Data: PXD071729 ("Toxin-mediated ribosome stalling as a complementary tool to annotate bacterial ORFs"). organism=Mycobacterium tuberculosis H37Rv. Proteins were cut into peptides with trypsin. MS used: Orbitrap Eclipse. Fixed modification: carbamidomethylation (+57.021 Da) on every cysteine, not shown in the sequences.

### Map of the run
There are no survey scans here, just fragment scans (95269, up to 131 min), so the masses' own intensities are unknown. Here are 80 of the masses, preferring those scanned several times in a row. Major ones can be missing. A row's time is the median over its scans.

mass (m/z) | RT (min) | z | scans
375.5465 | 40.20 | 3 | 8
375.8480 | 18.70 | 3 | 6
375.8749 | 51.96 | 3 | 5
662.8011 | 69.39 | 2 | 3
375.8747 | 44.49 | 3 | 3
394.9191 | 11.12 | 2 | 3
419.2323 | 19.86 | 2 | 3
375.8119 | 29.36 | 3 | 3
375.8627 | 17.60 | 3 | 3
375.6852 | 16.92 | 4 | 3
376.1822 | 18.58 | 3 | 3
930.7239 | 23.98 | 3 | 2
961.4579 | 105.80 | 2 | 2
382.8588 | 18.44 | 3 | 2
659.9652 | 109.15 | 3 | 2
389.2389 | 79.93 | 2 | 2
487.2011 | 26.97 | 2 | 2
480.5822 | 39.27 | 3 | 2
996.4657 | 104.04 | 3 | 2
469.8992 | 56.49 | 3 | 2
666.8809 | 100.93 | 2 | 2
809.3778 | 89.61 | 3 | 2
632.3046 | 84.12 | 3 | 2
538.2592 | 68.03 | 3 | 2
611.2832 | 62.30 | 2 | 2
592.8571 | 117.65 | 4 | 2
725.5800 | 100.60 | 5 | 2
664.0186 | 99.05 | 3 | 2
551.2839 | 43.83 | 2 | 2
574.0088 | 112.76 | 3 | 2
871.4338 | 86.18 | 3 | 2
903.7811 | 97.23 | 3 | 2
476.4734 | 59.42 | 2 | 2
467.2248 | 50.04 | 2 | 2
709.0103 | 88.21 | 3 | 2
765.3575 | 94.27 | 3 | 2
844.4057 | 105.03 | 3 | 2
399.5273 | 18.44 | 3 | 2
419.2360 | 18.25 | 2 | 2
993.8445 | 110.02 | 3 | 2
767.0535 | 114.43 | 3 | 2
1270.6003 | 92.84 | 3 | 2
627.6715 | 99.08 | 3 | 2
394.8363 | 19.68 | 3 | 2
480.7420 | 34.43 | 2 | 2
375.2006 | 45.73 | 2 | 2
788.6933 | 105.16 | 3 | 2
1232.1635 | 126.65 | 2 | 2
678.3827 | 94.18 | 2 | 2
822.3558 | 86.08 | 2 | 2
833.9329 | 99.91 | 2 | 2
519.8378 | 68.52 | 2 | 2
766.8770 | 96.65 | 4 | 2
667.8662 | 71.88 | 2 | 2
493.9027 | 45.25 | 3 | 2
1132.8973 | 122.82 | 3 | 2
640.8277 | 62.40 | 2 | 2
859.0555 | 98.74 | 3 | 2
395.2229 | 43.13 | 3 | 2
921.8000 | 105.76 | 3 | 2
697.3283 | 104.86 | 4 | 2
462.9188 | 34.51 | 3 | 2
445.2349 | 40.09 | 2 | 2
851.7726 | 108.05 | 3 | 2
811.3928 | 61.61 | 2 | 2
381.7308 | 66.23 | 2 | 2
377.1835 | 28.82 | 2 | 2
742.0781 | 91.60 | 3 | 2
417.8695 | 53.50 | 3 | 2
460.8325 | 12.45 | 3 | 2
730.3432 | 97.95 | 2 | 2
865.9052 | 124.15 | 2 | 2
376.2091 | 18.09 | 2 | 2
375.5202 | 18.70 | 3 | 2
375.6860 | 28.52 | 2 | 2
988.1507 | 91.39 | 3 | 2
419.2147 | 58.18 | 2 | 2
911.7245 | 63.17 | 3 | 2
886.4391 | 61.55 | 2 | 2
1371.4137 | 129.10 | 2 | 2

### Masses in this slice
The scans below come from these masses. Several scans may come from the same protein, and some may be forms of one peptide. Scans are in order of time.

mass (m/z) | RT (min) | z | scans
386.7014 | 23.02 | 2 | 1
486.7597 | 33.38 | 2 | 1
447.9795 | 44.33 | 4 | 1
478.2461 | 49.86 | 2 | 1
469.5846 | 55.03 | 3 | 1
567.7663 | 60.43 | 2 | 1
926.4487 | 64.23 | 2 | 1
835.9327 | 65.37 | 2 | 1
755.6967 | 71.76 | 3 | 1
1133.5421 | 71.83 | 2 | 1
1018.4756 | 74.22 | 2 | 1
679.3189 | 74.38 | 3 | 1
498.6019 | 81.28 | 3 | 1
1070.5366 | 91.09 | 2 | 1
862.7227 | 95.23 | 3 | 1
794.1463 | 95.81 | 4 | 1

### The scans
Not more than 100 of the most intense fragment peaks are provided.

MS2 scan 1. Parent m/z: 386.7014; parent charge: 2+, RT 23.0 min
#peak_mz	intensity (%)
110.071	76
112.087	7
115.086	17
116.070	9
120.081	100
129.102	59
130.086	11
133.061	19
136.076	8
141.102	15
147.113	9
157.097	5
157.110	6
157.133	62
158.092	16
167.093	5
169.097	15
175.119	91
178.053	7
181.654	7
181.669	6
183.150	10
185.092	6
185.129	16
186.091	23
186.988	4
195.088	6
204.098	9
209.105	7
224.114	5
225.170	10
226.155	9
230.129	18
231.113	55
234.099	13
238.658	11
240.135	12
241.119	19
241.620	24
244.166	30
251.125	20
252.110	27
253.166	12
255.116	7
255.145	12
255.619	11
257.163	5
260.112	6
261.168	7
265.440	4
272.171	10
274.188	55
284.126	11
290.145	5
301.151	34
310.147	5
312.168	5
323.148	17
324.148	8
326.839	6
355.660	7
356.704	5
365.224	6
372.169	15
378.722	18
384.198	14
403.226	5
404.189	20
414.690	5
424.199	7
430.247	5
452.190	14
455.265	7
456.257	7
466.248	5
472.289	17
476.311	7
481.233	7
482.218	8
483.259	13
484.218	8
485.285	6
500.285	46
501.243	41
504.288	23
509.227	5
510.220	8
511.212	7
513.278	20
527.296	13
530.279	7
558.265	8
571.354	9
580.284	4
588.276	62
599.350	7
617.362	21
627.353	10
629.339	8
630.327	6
Peak identities: y1 +R at 175.119, y2 +D at 290.145, y3 +N at 404.189, y4 +P at 501.243, y4++ at 251.125, y5 +S at 588.276, b2 +AL at 185.129, b5 +SPN at 483.259, y1-H2O at 157.110, y1-NH3 at 158.092, y4-NH3 at 484.218, a2 at 157.133, a3 at 244.166, a5 at 455.265, imm(R-NH3) at 112.087
ID: ALSPNDR - 0.99

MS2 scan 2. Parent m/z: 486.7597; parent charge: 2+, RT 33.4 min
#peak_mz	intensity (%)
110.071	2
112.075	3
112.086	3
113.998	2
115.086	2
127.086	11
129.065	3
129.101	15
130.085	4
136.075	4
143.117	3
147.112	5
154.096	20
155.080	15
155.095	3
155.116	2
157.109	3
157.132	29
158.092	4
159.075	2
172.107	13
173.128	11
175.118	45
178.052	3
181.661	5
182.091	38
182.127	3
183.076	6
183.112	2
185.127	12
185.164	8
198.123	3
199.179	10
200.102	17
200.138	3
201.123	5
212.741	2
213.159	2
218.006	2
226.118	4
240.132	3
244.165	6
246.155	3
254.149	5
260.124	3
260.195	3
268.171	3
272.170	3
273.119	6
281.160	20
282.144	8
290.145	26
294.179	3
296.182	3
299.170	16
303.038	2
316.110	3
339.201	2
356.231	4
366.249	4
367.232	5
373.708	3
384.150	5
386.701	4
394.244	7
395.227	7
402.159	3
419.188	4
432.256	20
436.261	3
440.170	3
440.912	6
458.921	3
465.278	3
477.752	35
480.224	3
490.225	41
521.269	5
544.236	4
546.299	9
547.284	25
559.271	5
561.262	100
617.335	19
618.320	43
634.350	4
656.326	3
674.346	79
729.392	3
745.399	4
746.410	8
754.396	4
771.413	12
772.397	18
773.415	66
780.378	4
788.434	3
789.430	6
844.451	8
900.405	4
Peak identities: y1 +R at 175.118, y2 +D at 290.145, y3 +E at 419.188, y4 +A at 490.225, y5 +A at 561.262, y6 +I at 674.346, y7 +V at 773.415, y8 +A at 844.451, b2 +QA at 200.102, b3 +V at 299.170, y1-H2O at 157.109, y1-NH3 at 158.092, y2-NH3 at 273.119, y3-NH3 at 402.159, y5-NH3 at 544.236, b2-H2O at 182.091, b2-NH3 at 183.076, b3-H2O at 281.160, b3-NH3 at 282.144, b4-H2O at 394.244, b4-NH3 at 395.227, b5-H2O at 465.278, a2 at 172.107, parent-H2O++ at 477.752, IA-CO internal at 157.132, IA internal at 185.127, VI-CO internal at 185.164, VI internal at 213.159, imm(R-NH3) at 112.086
ID: QAVIAAEDR - 0.99

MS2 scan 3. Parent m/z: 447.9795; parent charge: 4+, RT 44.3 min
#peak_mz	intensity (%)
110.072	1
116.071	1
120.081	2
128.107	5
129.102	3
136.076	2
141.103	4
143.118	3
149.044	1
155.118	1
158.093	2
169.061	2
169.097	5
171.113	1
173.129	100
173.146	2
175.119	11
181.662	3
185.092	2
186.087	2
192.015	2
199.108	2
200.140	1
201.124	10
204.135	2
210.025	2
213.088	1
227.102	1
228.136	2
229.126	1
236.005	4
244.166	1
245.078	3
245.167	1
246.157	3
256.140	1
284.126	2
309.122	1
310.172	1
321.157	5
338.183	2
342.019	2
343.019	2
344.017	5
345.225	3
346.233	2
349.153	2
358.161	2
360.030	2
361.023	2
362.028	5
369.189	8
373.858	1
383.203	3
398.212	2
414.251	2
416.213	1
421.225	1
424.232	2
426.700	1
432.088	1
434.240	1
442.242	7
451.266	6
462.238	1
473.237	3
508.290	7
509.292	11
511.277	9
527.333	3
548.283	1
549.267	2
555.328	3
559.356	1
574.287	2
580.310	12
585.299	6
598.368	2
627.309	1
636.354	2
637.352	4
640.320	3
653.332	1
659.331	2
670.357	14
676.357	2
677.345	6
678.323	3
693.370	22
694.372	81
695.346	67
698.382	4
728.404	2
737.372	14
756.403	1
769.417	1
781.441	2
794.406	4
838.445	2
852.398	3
Peak identities: y1 +R at 175.119, y2 +A at 246.157, y5 +GAH at 511.277, y5++ at 256.140, y6 +E at 640.320, y7 +P at 737.372, y7++ at 369.189, y8 +D at 852.398, y8++ at 426.700, y11+++ +PAV at 373.858, b4 at 442.242, b5 +L at 555.328, b6 +D at 670.357, b8 +PA at 838.445, y1-NH3 at 158.093, y2-NH3 at 229.126, b4-H2O at 424.232, b6-NH3 at 653.332, b13-H2O++ at 659.331, b14-NH3++ at 695.346, a5 at 527.333, DPA internal at 284.126, imm(H) at 110.072
ID: RPSTLDPAVDPEGAHAR - 0.99
Likely also present: SIGQYVAR (2+), giving b2 at 201.124, y3 at 345.225, y4 at 508.290, b5 at 549.267, y6 at 693.370

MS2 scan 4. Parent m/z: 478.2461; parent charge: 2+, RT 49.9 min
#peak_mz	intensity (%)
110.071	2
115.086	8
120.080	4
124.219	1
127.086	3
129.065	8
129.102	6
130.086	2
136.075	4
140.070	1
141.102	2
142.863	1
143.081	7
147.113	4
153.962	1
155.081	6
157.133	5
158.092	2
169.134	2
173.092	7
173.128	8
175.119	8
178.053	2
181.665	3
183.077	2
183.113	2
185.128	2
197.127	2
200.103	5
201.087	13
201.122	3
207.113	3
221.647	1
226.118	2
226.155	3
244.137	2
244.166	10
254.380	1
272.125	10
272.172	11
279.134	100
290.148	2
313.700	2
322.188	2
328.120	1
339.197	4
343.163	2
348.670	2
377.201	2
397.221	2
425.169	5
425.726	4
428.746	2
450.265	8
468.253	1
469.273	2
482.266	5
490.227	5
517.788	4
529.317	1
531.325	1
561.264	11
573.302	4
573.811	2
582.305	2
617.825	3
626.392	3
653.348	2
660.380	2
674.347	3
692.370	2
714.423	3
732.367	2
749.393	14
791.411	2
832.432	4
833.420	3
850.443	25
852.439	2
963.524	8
Compared with scan 2, the neutral mass is about 17.03 Da lighter. Shared peaks include that scan's y1, y2, y4, y5 and y6. Shifted by that mass: scan 2's b2 to 183.077.
Peak identities: y1 +R at 175.119, y2 +D at 290.148, y4 +AE at 490.227, y5 +A at 561.264, y6 +I at 674.347, b2 +[-17.0265]-QA at 183.077, y1-NH3 at 158.092, a2 at 155.081
ID: [-17.0265]-QAVIAAEDR - 0.90

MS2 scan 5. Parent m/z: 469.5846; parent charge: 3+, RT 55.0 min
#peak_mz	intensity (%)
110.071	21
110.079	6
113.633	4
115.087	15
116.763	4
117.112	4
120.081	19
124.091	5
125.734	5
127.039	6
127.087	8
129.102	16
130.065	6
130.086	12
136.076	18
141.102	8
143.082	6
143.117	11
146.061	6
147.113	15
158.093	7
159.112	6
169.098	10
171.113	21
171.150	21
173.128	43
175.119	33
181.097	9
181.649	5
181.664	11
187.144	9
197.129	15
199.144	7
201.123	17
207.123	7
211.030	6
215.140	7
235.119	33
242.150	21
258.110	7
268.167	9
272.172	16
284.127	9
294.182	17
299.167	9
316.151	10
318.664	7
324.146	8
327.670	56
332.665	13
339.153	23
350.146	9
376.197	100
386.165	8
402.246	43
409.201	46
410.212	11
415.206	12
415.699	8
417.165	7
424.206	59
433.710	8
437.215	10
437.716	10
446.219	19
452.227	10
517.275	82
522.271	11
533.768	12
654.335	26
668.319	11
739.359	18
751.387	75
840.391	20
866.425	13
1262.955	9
Peak identities: y1 +R at 175.119, y4 +GAV at 402.246, y5 +N[+0.9840] at 517.275, y6 +H at 654.335, y6++ at 327.670, y7 +P at 751.387, y7++ at 376.197, y8++ +D at 433.710, y10++ +SI at 533.768, b2 +AA at 143.082, b3 +V at 242.150, y1-NH3 at 158.093, a2 at 115.087, SID internal at 316.151, DPH internal at 350.146, imm(H) at 110.071
ID: AAVVSIDPHN[+0.9840]GAVR - 0.99

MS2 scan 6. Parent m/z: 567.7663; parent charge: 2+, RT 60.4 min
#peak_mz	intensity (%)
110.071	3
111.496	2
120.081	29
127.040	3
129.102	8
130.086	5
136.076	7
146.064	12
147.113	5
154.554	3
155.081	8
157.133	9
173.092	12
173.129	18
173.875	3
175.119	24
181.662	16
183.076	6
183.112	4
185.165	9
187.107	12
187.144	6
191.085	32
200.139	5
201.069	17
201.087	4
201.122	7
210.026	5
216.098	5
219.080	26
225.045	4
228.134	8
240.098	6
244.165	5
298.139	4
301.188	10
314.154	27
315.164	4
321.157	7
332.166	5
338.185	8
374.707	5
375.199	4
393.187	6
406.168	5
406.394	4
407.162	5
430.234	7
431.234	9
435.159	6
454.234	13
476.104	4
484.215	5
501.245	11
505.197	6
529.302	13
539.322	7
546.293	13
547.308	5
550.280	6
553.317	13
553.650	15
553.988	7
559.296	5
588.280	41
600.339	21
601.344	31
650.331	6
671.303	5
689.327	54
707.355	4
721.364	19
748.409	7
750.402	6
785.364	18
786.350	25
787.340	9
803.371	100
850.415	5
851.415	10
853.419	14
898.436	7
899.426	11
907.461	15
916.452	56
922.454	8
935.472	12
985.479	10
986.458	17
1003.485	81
Peak identities: y1 +R at 175.119, y2 +Y at 338.185, y3 +Y at 501.245, y4 +S at 588.280, y5 +T at 689.327, y6 +N at 803.371, y7 +L at 916.452, y8 +S at 1003.485, b2 +MS at 219.080, b3 +L at 332.166, y2-NH3 at 321.157, y3-NH3 at 484.215, y6-H2O at 785.364, y6-NH3 at 786.350, y6-H2O++ at 393.187, y7-H2O at 898.436, y7-NH3 at 899.426, y8-H2O at 985.479, y8-NH3 at 986.458, b2-H2O at 201.069, b3-H2O at 314.154, a2 at 191.085, SL-CO internal at 173.129, SL-H2O internal at 183.112, LN-CO internal at 200.139, SL internal at 201.122, NT internal at 216.098, LN internal at 228.134, SLN internal at 315.164, imm(Y) at 136.076
ID: MSLNTSYYR - 0.99

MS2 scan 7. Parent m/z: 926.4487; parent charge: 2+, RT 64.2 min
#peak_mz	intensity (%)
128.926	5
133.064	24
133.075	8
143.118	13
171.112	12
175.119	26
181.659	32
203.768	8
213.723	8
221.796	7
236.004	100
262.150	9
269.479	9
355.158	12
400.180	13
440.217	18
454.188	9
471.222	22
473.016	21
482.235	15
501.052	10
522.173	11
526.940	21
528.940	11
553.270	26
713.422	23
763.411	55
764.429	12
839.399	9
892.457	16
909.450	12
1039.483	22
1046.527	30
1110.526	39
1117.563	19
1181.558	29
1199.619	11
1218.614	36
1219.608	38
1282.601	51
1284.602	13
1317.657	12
Peak identities: y1 +R at 175.119, y2 +S at 262.150, y4 +GY at 482.235, y5 +A at 553.270, y7 +PI at 763.411, y8 +E at 892.457, y9 +M[+15.9949] at 1039.483, y10 +A at 1110.526, y11 +A at 1181.558, y12 +T at 1282.601, b2 +AV at 171.112, b5 +ADN at 471.222, y10-CH4SO at 1046.527, y11-CH4SO at 1117.563, y12-CH4SO at 1218.614, b5-NH3 at 454.188, a2 at 143.118, VADN internal at 400.180, y12-CH4SO isotope at 1219.608
ID: AVADNVTAAM[+15.9949]EPIAGYSR - 0.99

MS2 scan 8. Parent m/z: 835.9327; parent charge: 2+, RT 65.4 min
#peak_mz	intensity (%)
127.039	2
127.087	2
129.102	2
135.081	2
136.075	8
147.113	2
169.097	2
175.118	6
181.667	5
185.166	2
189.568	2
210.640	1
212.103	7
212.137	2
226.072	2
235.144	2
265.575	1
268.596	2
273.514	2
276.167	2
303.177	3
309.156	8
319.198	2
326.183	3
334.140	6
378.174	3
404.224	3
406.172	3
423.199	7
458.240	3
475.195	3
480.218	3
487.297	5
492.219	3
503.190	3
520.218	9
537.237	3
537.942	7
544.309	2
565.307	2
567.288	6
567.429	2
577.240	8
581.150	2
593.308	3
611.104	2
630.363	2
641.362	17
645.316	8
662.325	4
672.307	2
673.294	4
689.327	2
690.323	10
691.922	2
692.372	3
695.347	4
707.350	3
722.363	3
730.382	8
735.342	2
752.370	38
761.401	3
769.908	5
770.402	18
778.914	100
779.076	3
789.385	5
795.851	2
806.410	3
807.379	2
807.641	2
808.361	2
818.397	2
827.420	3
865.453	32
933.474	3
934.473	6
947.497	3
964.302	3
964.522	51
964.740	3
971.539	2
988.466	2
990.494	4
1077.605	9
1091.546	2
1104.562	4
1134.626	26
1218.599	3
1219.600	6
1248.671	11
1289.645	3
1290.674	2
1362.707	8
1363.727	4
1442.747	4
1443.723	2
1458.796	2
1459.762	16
Peak identities: y1 +R at 175.118, y2 +T at 276.167, y3 +Q at 404.224, y4 +Y at 567.288, y5 +Q at 695.347, y6 +G at 752.370, y7 +L at 865.453, y8 +V at 964.522, y9 +I at 1077.605, y10 +G at 1134.626, y11 +N at 1248.671, y12 +N at 1362.707, y13 +P at 1459.762, y13++ at 730.382, y14++ +P at 778.914, b3 +GGP at 212.103, b4 +P at 309.156, b5 +N at 423.199, b6 +N at 537.237, b8 +GI at 707.350, b9 +V at 806.410, y6-NH3 at 735.342, y8-NH3 at 947.497, y13-NH3 at 1442.747, y14-H2O++ at 769.908, y14-NH3++ at 770.402, b5-NH3 at 406.172, b6-NH3 at 520.218, b7-NH3 at 577.240, b8-NH3 at 690.323, b9-NH3 at 789.385, parent-NH3++ at 827.420, PPNNG internal at 480.218, PPNNGI internal at 593.308, imm(Y) at 136.075
ID: GGPPNNGIVLGQYQTR - 0.99
Likely also present: STYVDGIYEPPQTAK (2+), giving y1 at 147.113, y3 at 319.198, y5 at 544.309, y6 at 641.362, y11 at 1218.599

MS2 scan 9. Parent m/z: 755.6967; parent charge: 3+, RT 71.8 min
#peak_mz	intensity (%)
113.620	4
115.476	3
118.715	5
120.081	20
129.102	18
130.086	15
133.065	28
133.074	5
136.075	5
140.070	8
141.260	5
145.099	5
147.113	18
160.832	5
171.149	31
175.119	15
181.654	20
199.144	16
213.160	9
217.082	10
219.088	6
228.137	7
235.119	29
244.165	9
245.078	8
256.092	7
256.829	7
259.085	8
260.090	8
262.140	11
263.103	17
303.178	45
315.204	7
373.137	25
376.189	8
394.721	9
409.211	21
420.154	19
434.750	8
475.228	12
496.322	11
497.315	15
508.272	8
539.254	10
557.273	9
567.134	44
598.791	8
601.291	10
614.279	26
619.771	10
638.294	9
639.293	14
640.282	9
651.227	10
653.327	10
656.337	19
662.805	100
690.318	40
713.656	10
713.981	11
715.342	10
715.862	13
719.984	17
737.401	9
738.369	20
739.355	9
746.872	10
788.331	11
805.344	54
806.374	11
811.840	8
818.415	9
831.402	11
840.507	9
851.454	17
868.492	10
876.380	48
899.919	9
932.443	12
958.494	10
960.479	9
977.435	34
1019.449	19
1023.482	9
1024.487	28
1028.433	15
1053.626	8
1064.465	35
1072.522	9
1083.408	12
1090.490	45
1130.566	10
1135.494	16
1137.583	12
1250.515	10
Peak identities: y1 +R at 175.119, y2 +Q at 303.178, y4 +GD at 475.228, y6 +NT at 690.318, y7 +D at 805.344, y8 +A at 876.380, y9 +T at 977.435, y10 +S at 1064.465, y11 +A at 1135.494, y12 +D at 1250.515, b2 +VV at 199.144, b7 at 656.337, b9 +VL at 868.492, b11 +FD at 1130.566, y7-NH3 at 788.331, b8-H2O at 737.401, b8-NH3 at 738.369, b9-NH3 at 851.454, a2 at 171.149, LFD internal at 376.189, imm(F) at 120.081
ID: VVSANGQVLFDASTADNTGDQR - 0.99

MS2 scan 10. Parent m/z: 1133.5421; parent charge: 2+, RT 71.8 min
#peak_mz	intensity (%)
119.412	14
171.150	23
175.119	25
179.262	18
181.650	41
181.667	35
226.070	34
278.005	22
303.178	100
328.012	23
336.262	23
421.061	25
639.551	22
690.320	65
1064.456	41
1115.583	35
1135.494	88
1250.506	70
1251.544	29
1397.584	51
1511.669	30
Peak identities: y1 +R at 175.119, y2 +Q at 303.178, y6 at 690.320, y10 at 1064.456, y11 +A at 1135.494, y12 +D at 1250.506, y13 +F at 1397.584, a2 at 171.150
ID: VVSANGQVLFDASTADNTGDQR selected as M+1 - 0.90

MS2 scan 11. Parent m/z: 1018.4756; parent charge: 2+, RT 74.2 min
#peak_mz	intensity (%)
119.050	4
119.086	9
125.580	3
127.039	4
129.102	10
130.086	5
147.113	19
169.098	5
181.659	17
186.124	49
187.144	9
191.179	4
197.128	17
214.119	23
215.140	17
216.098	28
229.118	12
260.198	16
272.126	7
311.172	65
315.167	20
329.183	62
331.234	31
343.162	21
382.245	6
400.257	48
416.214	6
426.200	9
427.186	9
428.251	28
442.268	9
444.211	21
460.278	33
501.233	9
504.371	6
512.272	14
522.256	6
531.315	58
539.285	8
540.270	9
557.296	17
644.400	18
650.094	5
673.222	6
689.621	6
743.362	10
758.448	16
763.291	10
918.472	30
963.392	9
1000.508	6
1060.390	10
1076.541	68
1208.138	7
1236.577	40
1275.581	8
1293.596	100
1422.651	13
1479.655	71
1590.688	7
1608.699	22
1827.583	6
Peak identities: y1 +K at 147.113, y2 +L at 260.198, y3 +A at 331.234, y4 +E at 460.278, y5 +A at 531.315, y6 +I at 644.400, y7 +N at 758.448, y8 +C at 918.472, y10 +GT at 1076.541, y11 +C at 1236.577, y12 +G at 1293.596, y13 +E at 1422.651, y14 +G at 1479.655, y15 +E at 1608.699, b2 +IT at 215.140, b3 +N at 329.183, b4 +V at 428.251, b5 +E at 557.296, b7 +GE at 743.362, y1-H2O at 129.102, y1-NH3 at 130.086, y4-H2O at 442.268, y12-H2O at 1275.581, y15-H2O at 1590.688, b2-H2O at 197.128, b3-H2O at 311.172, b5-H2O at 539.285, b5-NH3 at 540.270, a2 at 187.144, a4 at 400.257, NV-CO internal at 186.124, NV internal at 214.119, TN internal at 216.098, VE internal at 229.118, AEA internal at 272.126, TNV internal at 315.167, NVE internal at 343.162, TNVE internal at 444.211
ID: ITNVEGEGCGTCNIAEALK - 0.99

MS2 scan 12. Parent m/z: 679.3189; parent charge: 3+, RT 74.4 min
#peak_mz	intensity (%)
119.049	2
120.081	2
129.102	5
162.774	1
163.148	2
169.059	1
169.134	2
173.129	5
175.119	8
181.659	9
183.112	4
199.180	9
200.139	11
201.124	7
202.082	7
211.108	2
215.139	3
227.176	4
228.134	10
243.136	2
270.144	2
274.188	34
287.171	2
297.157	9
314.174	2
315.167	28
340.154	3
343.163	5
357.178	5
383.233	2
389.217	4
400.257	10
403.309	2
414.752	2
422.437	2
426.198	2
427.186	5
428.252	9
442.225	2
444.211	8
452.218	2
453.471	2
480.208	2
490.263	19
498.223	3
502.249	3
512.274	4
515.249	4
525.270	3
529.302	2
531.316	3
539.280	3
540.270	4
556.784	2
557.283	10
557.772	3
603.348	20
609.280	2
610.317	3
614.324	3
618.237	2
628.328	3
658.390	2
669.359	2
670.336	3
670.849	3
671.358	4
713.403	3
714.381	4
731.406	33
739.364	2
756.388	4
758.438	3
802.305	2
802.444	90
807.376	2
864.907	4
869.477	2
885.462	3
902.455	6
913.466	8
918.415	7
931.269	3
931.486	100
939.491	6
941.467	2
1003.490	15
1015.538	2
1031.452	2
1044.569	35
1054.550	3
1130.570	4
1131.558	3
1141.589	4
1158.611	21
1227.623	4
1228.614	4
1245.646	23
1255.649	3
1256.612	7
The same neutral mass as scan 11, in a different charge state and at about the same time. Shared peaks include scan 11's b2, b4, b5, y5 and y7.
Peak identities: y5 at 531.316, y7 +NI at 758.438, b2 +IT at 215.139, b4 +NV at 428.252, b5 +E at 557.283, b6 +G at 614.324, y1-H2O at 129.102, b5-H2O at 539.280, b5-NH3 at 540.270, a4 at 400.257, a5 at 529.302
ID: ITNVEGEGCGTCNIAEALK - 0.90

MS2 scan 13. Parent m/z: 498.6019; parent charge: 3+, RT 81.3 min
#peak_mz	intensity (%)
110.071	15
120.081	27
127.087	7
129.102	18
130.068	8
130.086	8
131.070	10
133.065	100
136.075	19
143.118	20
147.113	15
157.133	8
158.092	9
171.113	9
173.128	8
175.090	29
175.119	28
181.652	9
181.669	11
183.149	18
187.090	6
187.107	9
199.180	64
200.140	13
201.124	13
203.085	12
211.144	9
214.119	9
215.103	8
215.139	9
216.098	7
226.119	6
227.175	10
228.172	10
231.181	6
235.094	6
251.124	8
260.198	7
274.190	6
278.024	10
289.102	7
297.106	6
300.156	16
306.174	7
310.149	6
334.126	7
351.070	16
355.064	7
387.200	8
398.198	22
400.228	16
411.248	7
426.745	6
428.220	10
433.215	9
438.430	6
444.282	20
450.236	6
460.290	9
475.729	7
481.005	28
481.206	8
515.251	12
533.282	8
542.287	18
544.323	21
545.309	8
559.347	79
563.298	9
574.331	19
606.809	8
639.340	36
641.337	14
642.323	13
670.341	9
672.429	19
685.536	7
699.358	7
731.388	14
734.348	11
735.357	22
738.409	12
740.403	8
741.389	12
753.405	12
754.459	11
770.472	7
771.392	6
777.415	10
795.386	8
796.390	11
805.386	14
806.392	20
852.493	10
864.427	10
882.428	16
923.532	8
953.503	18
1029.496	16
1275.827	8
Peak identities: y1 +R at 175.119, y2 +V at 274.190, y3 +H at 411.248, y4 +M at 542.287, y5 +P at 639.340, y6 +V at 738.409, y8 +SQ at 953.503, b2 +VD at 215.103, b4 +VN at 428.220, y1-NH3 at 158.092, a2 at 187.107, imm(H) at 110.071
ID: VDVNLSQVPMHVR - 0.90
Likely also present: ARLDYDALNATLR (3+), giving y4 at 460.290, y5 at 574.331, b6 at 734.348, b7 at 805.386

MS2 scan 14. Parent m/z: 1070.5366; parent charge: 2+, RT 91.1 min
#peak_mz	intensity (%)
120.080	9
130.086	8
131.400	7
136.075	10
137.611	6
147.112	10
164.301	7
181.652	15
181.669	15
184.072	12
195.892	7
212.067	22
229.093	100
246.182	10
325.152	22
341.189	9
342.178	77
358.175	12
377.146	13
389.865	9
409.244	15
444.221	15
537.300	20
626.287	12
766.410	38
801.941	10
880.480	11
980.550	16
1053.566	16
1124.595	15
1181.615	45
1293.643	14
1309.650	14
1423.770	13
Peak identities: y1 +K at 147.112, y2 +V at 246.182, y3 +Y at 409.244, y4 +Q at 537.300, y6 +TQ at 766.410, y8 +TI at 980.550, y10 +GS at 1124.595, y11 +G at 1181.615, b2 +NN at 229.093, b3 +L at 342.178, y1-NH3 at 130.086, b2-NH3 at 212.067, b3-NH3 at 325.152, TQQ internal at 358.175, FGGD internal at 377.146, imm(F) at 120.080, imm(Y) at 136.075
ID: NNLFGGDLQGGSTITQQYVK - 0.99

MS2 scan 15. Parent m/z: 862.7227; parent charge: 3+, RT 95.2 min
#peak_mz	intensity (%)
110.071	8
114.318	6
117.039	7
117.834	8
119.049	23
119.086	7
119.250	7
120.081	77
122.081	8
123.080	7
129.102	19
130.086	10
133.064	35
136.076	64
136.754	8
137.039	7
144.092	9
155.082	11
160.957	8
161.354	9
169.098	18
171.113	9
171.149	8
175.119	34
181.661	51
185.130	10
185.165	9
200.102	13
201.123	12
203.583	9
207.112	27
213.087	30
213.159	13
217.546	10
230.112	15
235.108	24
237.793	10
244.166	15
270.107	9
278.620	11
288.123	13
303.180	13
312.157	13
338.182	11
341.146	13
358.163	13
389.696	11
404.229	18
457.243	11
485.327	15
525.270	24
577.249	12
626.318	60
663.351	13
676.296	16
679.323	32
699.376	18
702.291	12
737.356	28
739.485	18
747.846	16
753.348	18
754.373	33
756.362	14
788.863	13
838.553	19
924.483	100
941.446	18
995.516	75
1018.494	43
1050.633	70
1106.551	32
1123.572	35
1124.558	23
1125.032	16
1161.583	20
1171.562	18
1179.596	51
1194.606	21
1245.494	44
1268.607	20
Peak identities: y5 at 525.270, y6 +T at 626.318, y7 +Q at 754.373, y9 +GL at 924.483, y10 +A at 995.516, y11 +Q at 1123.572, y12 +A at 1194.606, b2 +AY at 235.108, b12 at 1245.494, y1-H2O at 129.102, y1-NH3 at 130.086, y7-NH3 at 737.356, y11-NH3 at 1106.551, a2 at 207.112, imm(F) at 120.081, imm(Y) at 136.076
ID: AYYGGDNANGFDFAQAGLQTGSSFK - 0.90

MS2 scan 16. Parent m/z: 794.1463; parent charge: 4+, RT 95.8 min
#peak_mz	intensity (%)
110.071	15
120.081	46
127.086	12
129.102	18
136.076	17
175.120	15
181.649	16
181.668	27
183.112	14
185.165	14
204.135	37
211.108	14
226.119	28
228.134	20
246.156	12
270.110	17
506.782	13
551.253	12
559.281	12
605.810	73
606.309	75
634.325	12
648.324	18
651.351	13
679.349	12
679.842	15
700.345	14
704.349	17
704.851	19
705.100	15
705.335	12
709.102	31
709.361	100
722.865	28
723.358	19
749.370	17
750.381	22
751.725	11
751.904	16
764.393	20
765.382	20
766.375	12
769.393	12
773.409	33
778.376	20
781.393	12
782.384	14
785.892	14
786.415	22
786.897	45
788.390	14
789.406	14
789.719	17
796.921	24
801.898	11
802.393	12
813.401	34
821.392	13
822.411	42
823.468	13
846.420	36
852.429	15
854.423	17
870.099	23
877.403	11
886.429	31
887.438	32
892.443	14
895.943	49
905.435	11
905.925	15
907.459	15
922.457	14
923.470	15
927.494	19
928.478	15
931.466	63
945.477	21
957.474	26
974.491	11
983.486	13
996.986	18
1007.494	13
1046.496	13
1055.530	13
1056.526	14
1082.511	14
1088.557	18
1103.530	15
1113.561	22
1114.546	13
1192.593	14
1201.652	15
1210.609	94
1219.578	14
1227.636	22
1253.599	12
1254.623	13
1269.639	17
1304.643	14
Peak identities: y2 +GK at 204.135, y6 at 648.324, y7 +T at 749.370, y8 +H at 886.429, y9 +A at 957.474, y10 +V at 1056.526, y11 +G at 1113.561, y12 +P at 1210.609, y12++ at 605.810, y13++ +F at 679.349, y14++ +S at 722.865, y15++ +S at 766.375, y16++ +A at 801.898, y19++ +AGI at 922.457, b2 +LN at 228.134, b10 at 923.470, b17++ at 786.415, y1-H2O at 129.102, y12-H2O at 1192.593, y21-NH3++ at 1046.496, b2-NH3 at 211.108, b10-H2O at 905.435, b18-NH3++ at 813.401, b27-H2O++ at 1254.623, imm(H) at 110.071, imm(F) at 120.081, y12++ isotope at 606.309, y16++ isotope at 802.393, y8 isotope at 887.438
ID: LNGGPQAVADAAHQAGIASSFPGVAHTLSEDGK - 0.90

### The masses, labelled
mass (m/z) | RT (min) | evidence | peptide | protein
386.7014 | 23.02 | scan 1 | ALSPNDR | ponA1
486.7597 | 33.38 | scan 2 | QAVIAAEDR | ponA1
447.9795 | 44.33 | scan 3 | RPSTLDPAVDPEGAHAR | ponA1
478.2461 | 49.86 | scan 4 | [-17.0265]-QAVIAAEDR | ponA1
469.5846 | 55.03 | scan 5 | AAVVSIDPHN[+0.9840]GAVR | ponA1
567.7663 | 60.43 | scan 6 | MSLNTSYYR | ponA1
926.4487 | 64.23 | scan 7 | AVADNVTAAM[+15.9949]EPIAGYSR | ponA1
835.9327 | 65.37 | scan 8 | GGPPNNGIVLGQYQTR | ponA1
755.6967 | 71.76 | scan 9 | VVSANGQVLFDASTADNTGDQR | ponA1
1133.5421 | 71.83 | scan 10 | VVSANGQVLFDASTADNTGDQR selected as M+1 | ponA1
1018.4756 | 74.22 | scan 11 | ITNVEGEGCGTCNIAEALK | ponA1
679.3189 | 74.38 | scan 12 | ITNVEGEGCGTCNIAEALK | ponA1
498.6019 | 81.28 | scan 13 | VDVNLSQVPMHVR | ponA1
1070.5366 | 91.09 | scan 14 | NNLFGGDLQGGSTITQQYVK | ponA1
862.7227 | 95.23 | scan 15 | AYYGGDNANGFDFAQAGLQTGSSFK | ponA1
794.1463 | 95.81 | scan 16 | LNGGPQAVADAAHQAGIASSFPGVAHTLSEDGK | ponA1

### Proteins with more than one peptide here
- Scans 1, 2, 3, 4, 5, 6, 7, 8, 9, 10, 11, 12, 13, 14, 15 and 16: 13 peptides of Penicillin-binding protein 1A (ponA1, P71707). These scans cover residues 194-215, 234-253, 335-351, 364-370, 452-490, 520-547, 552-600, 626-647 and 651-668 of its 820 residues.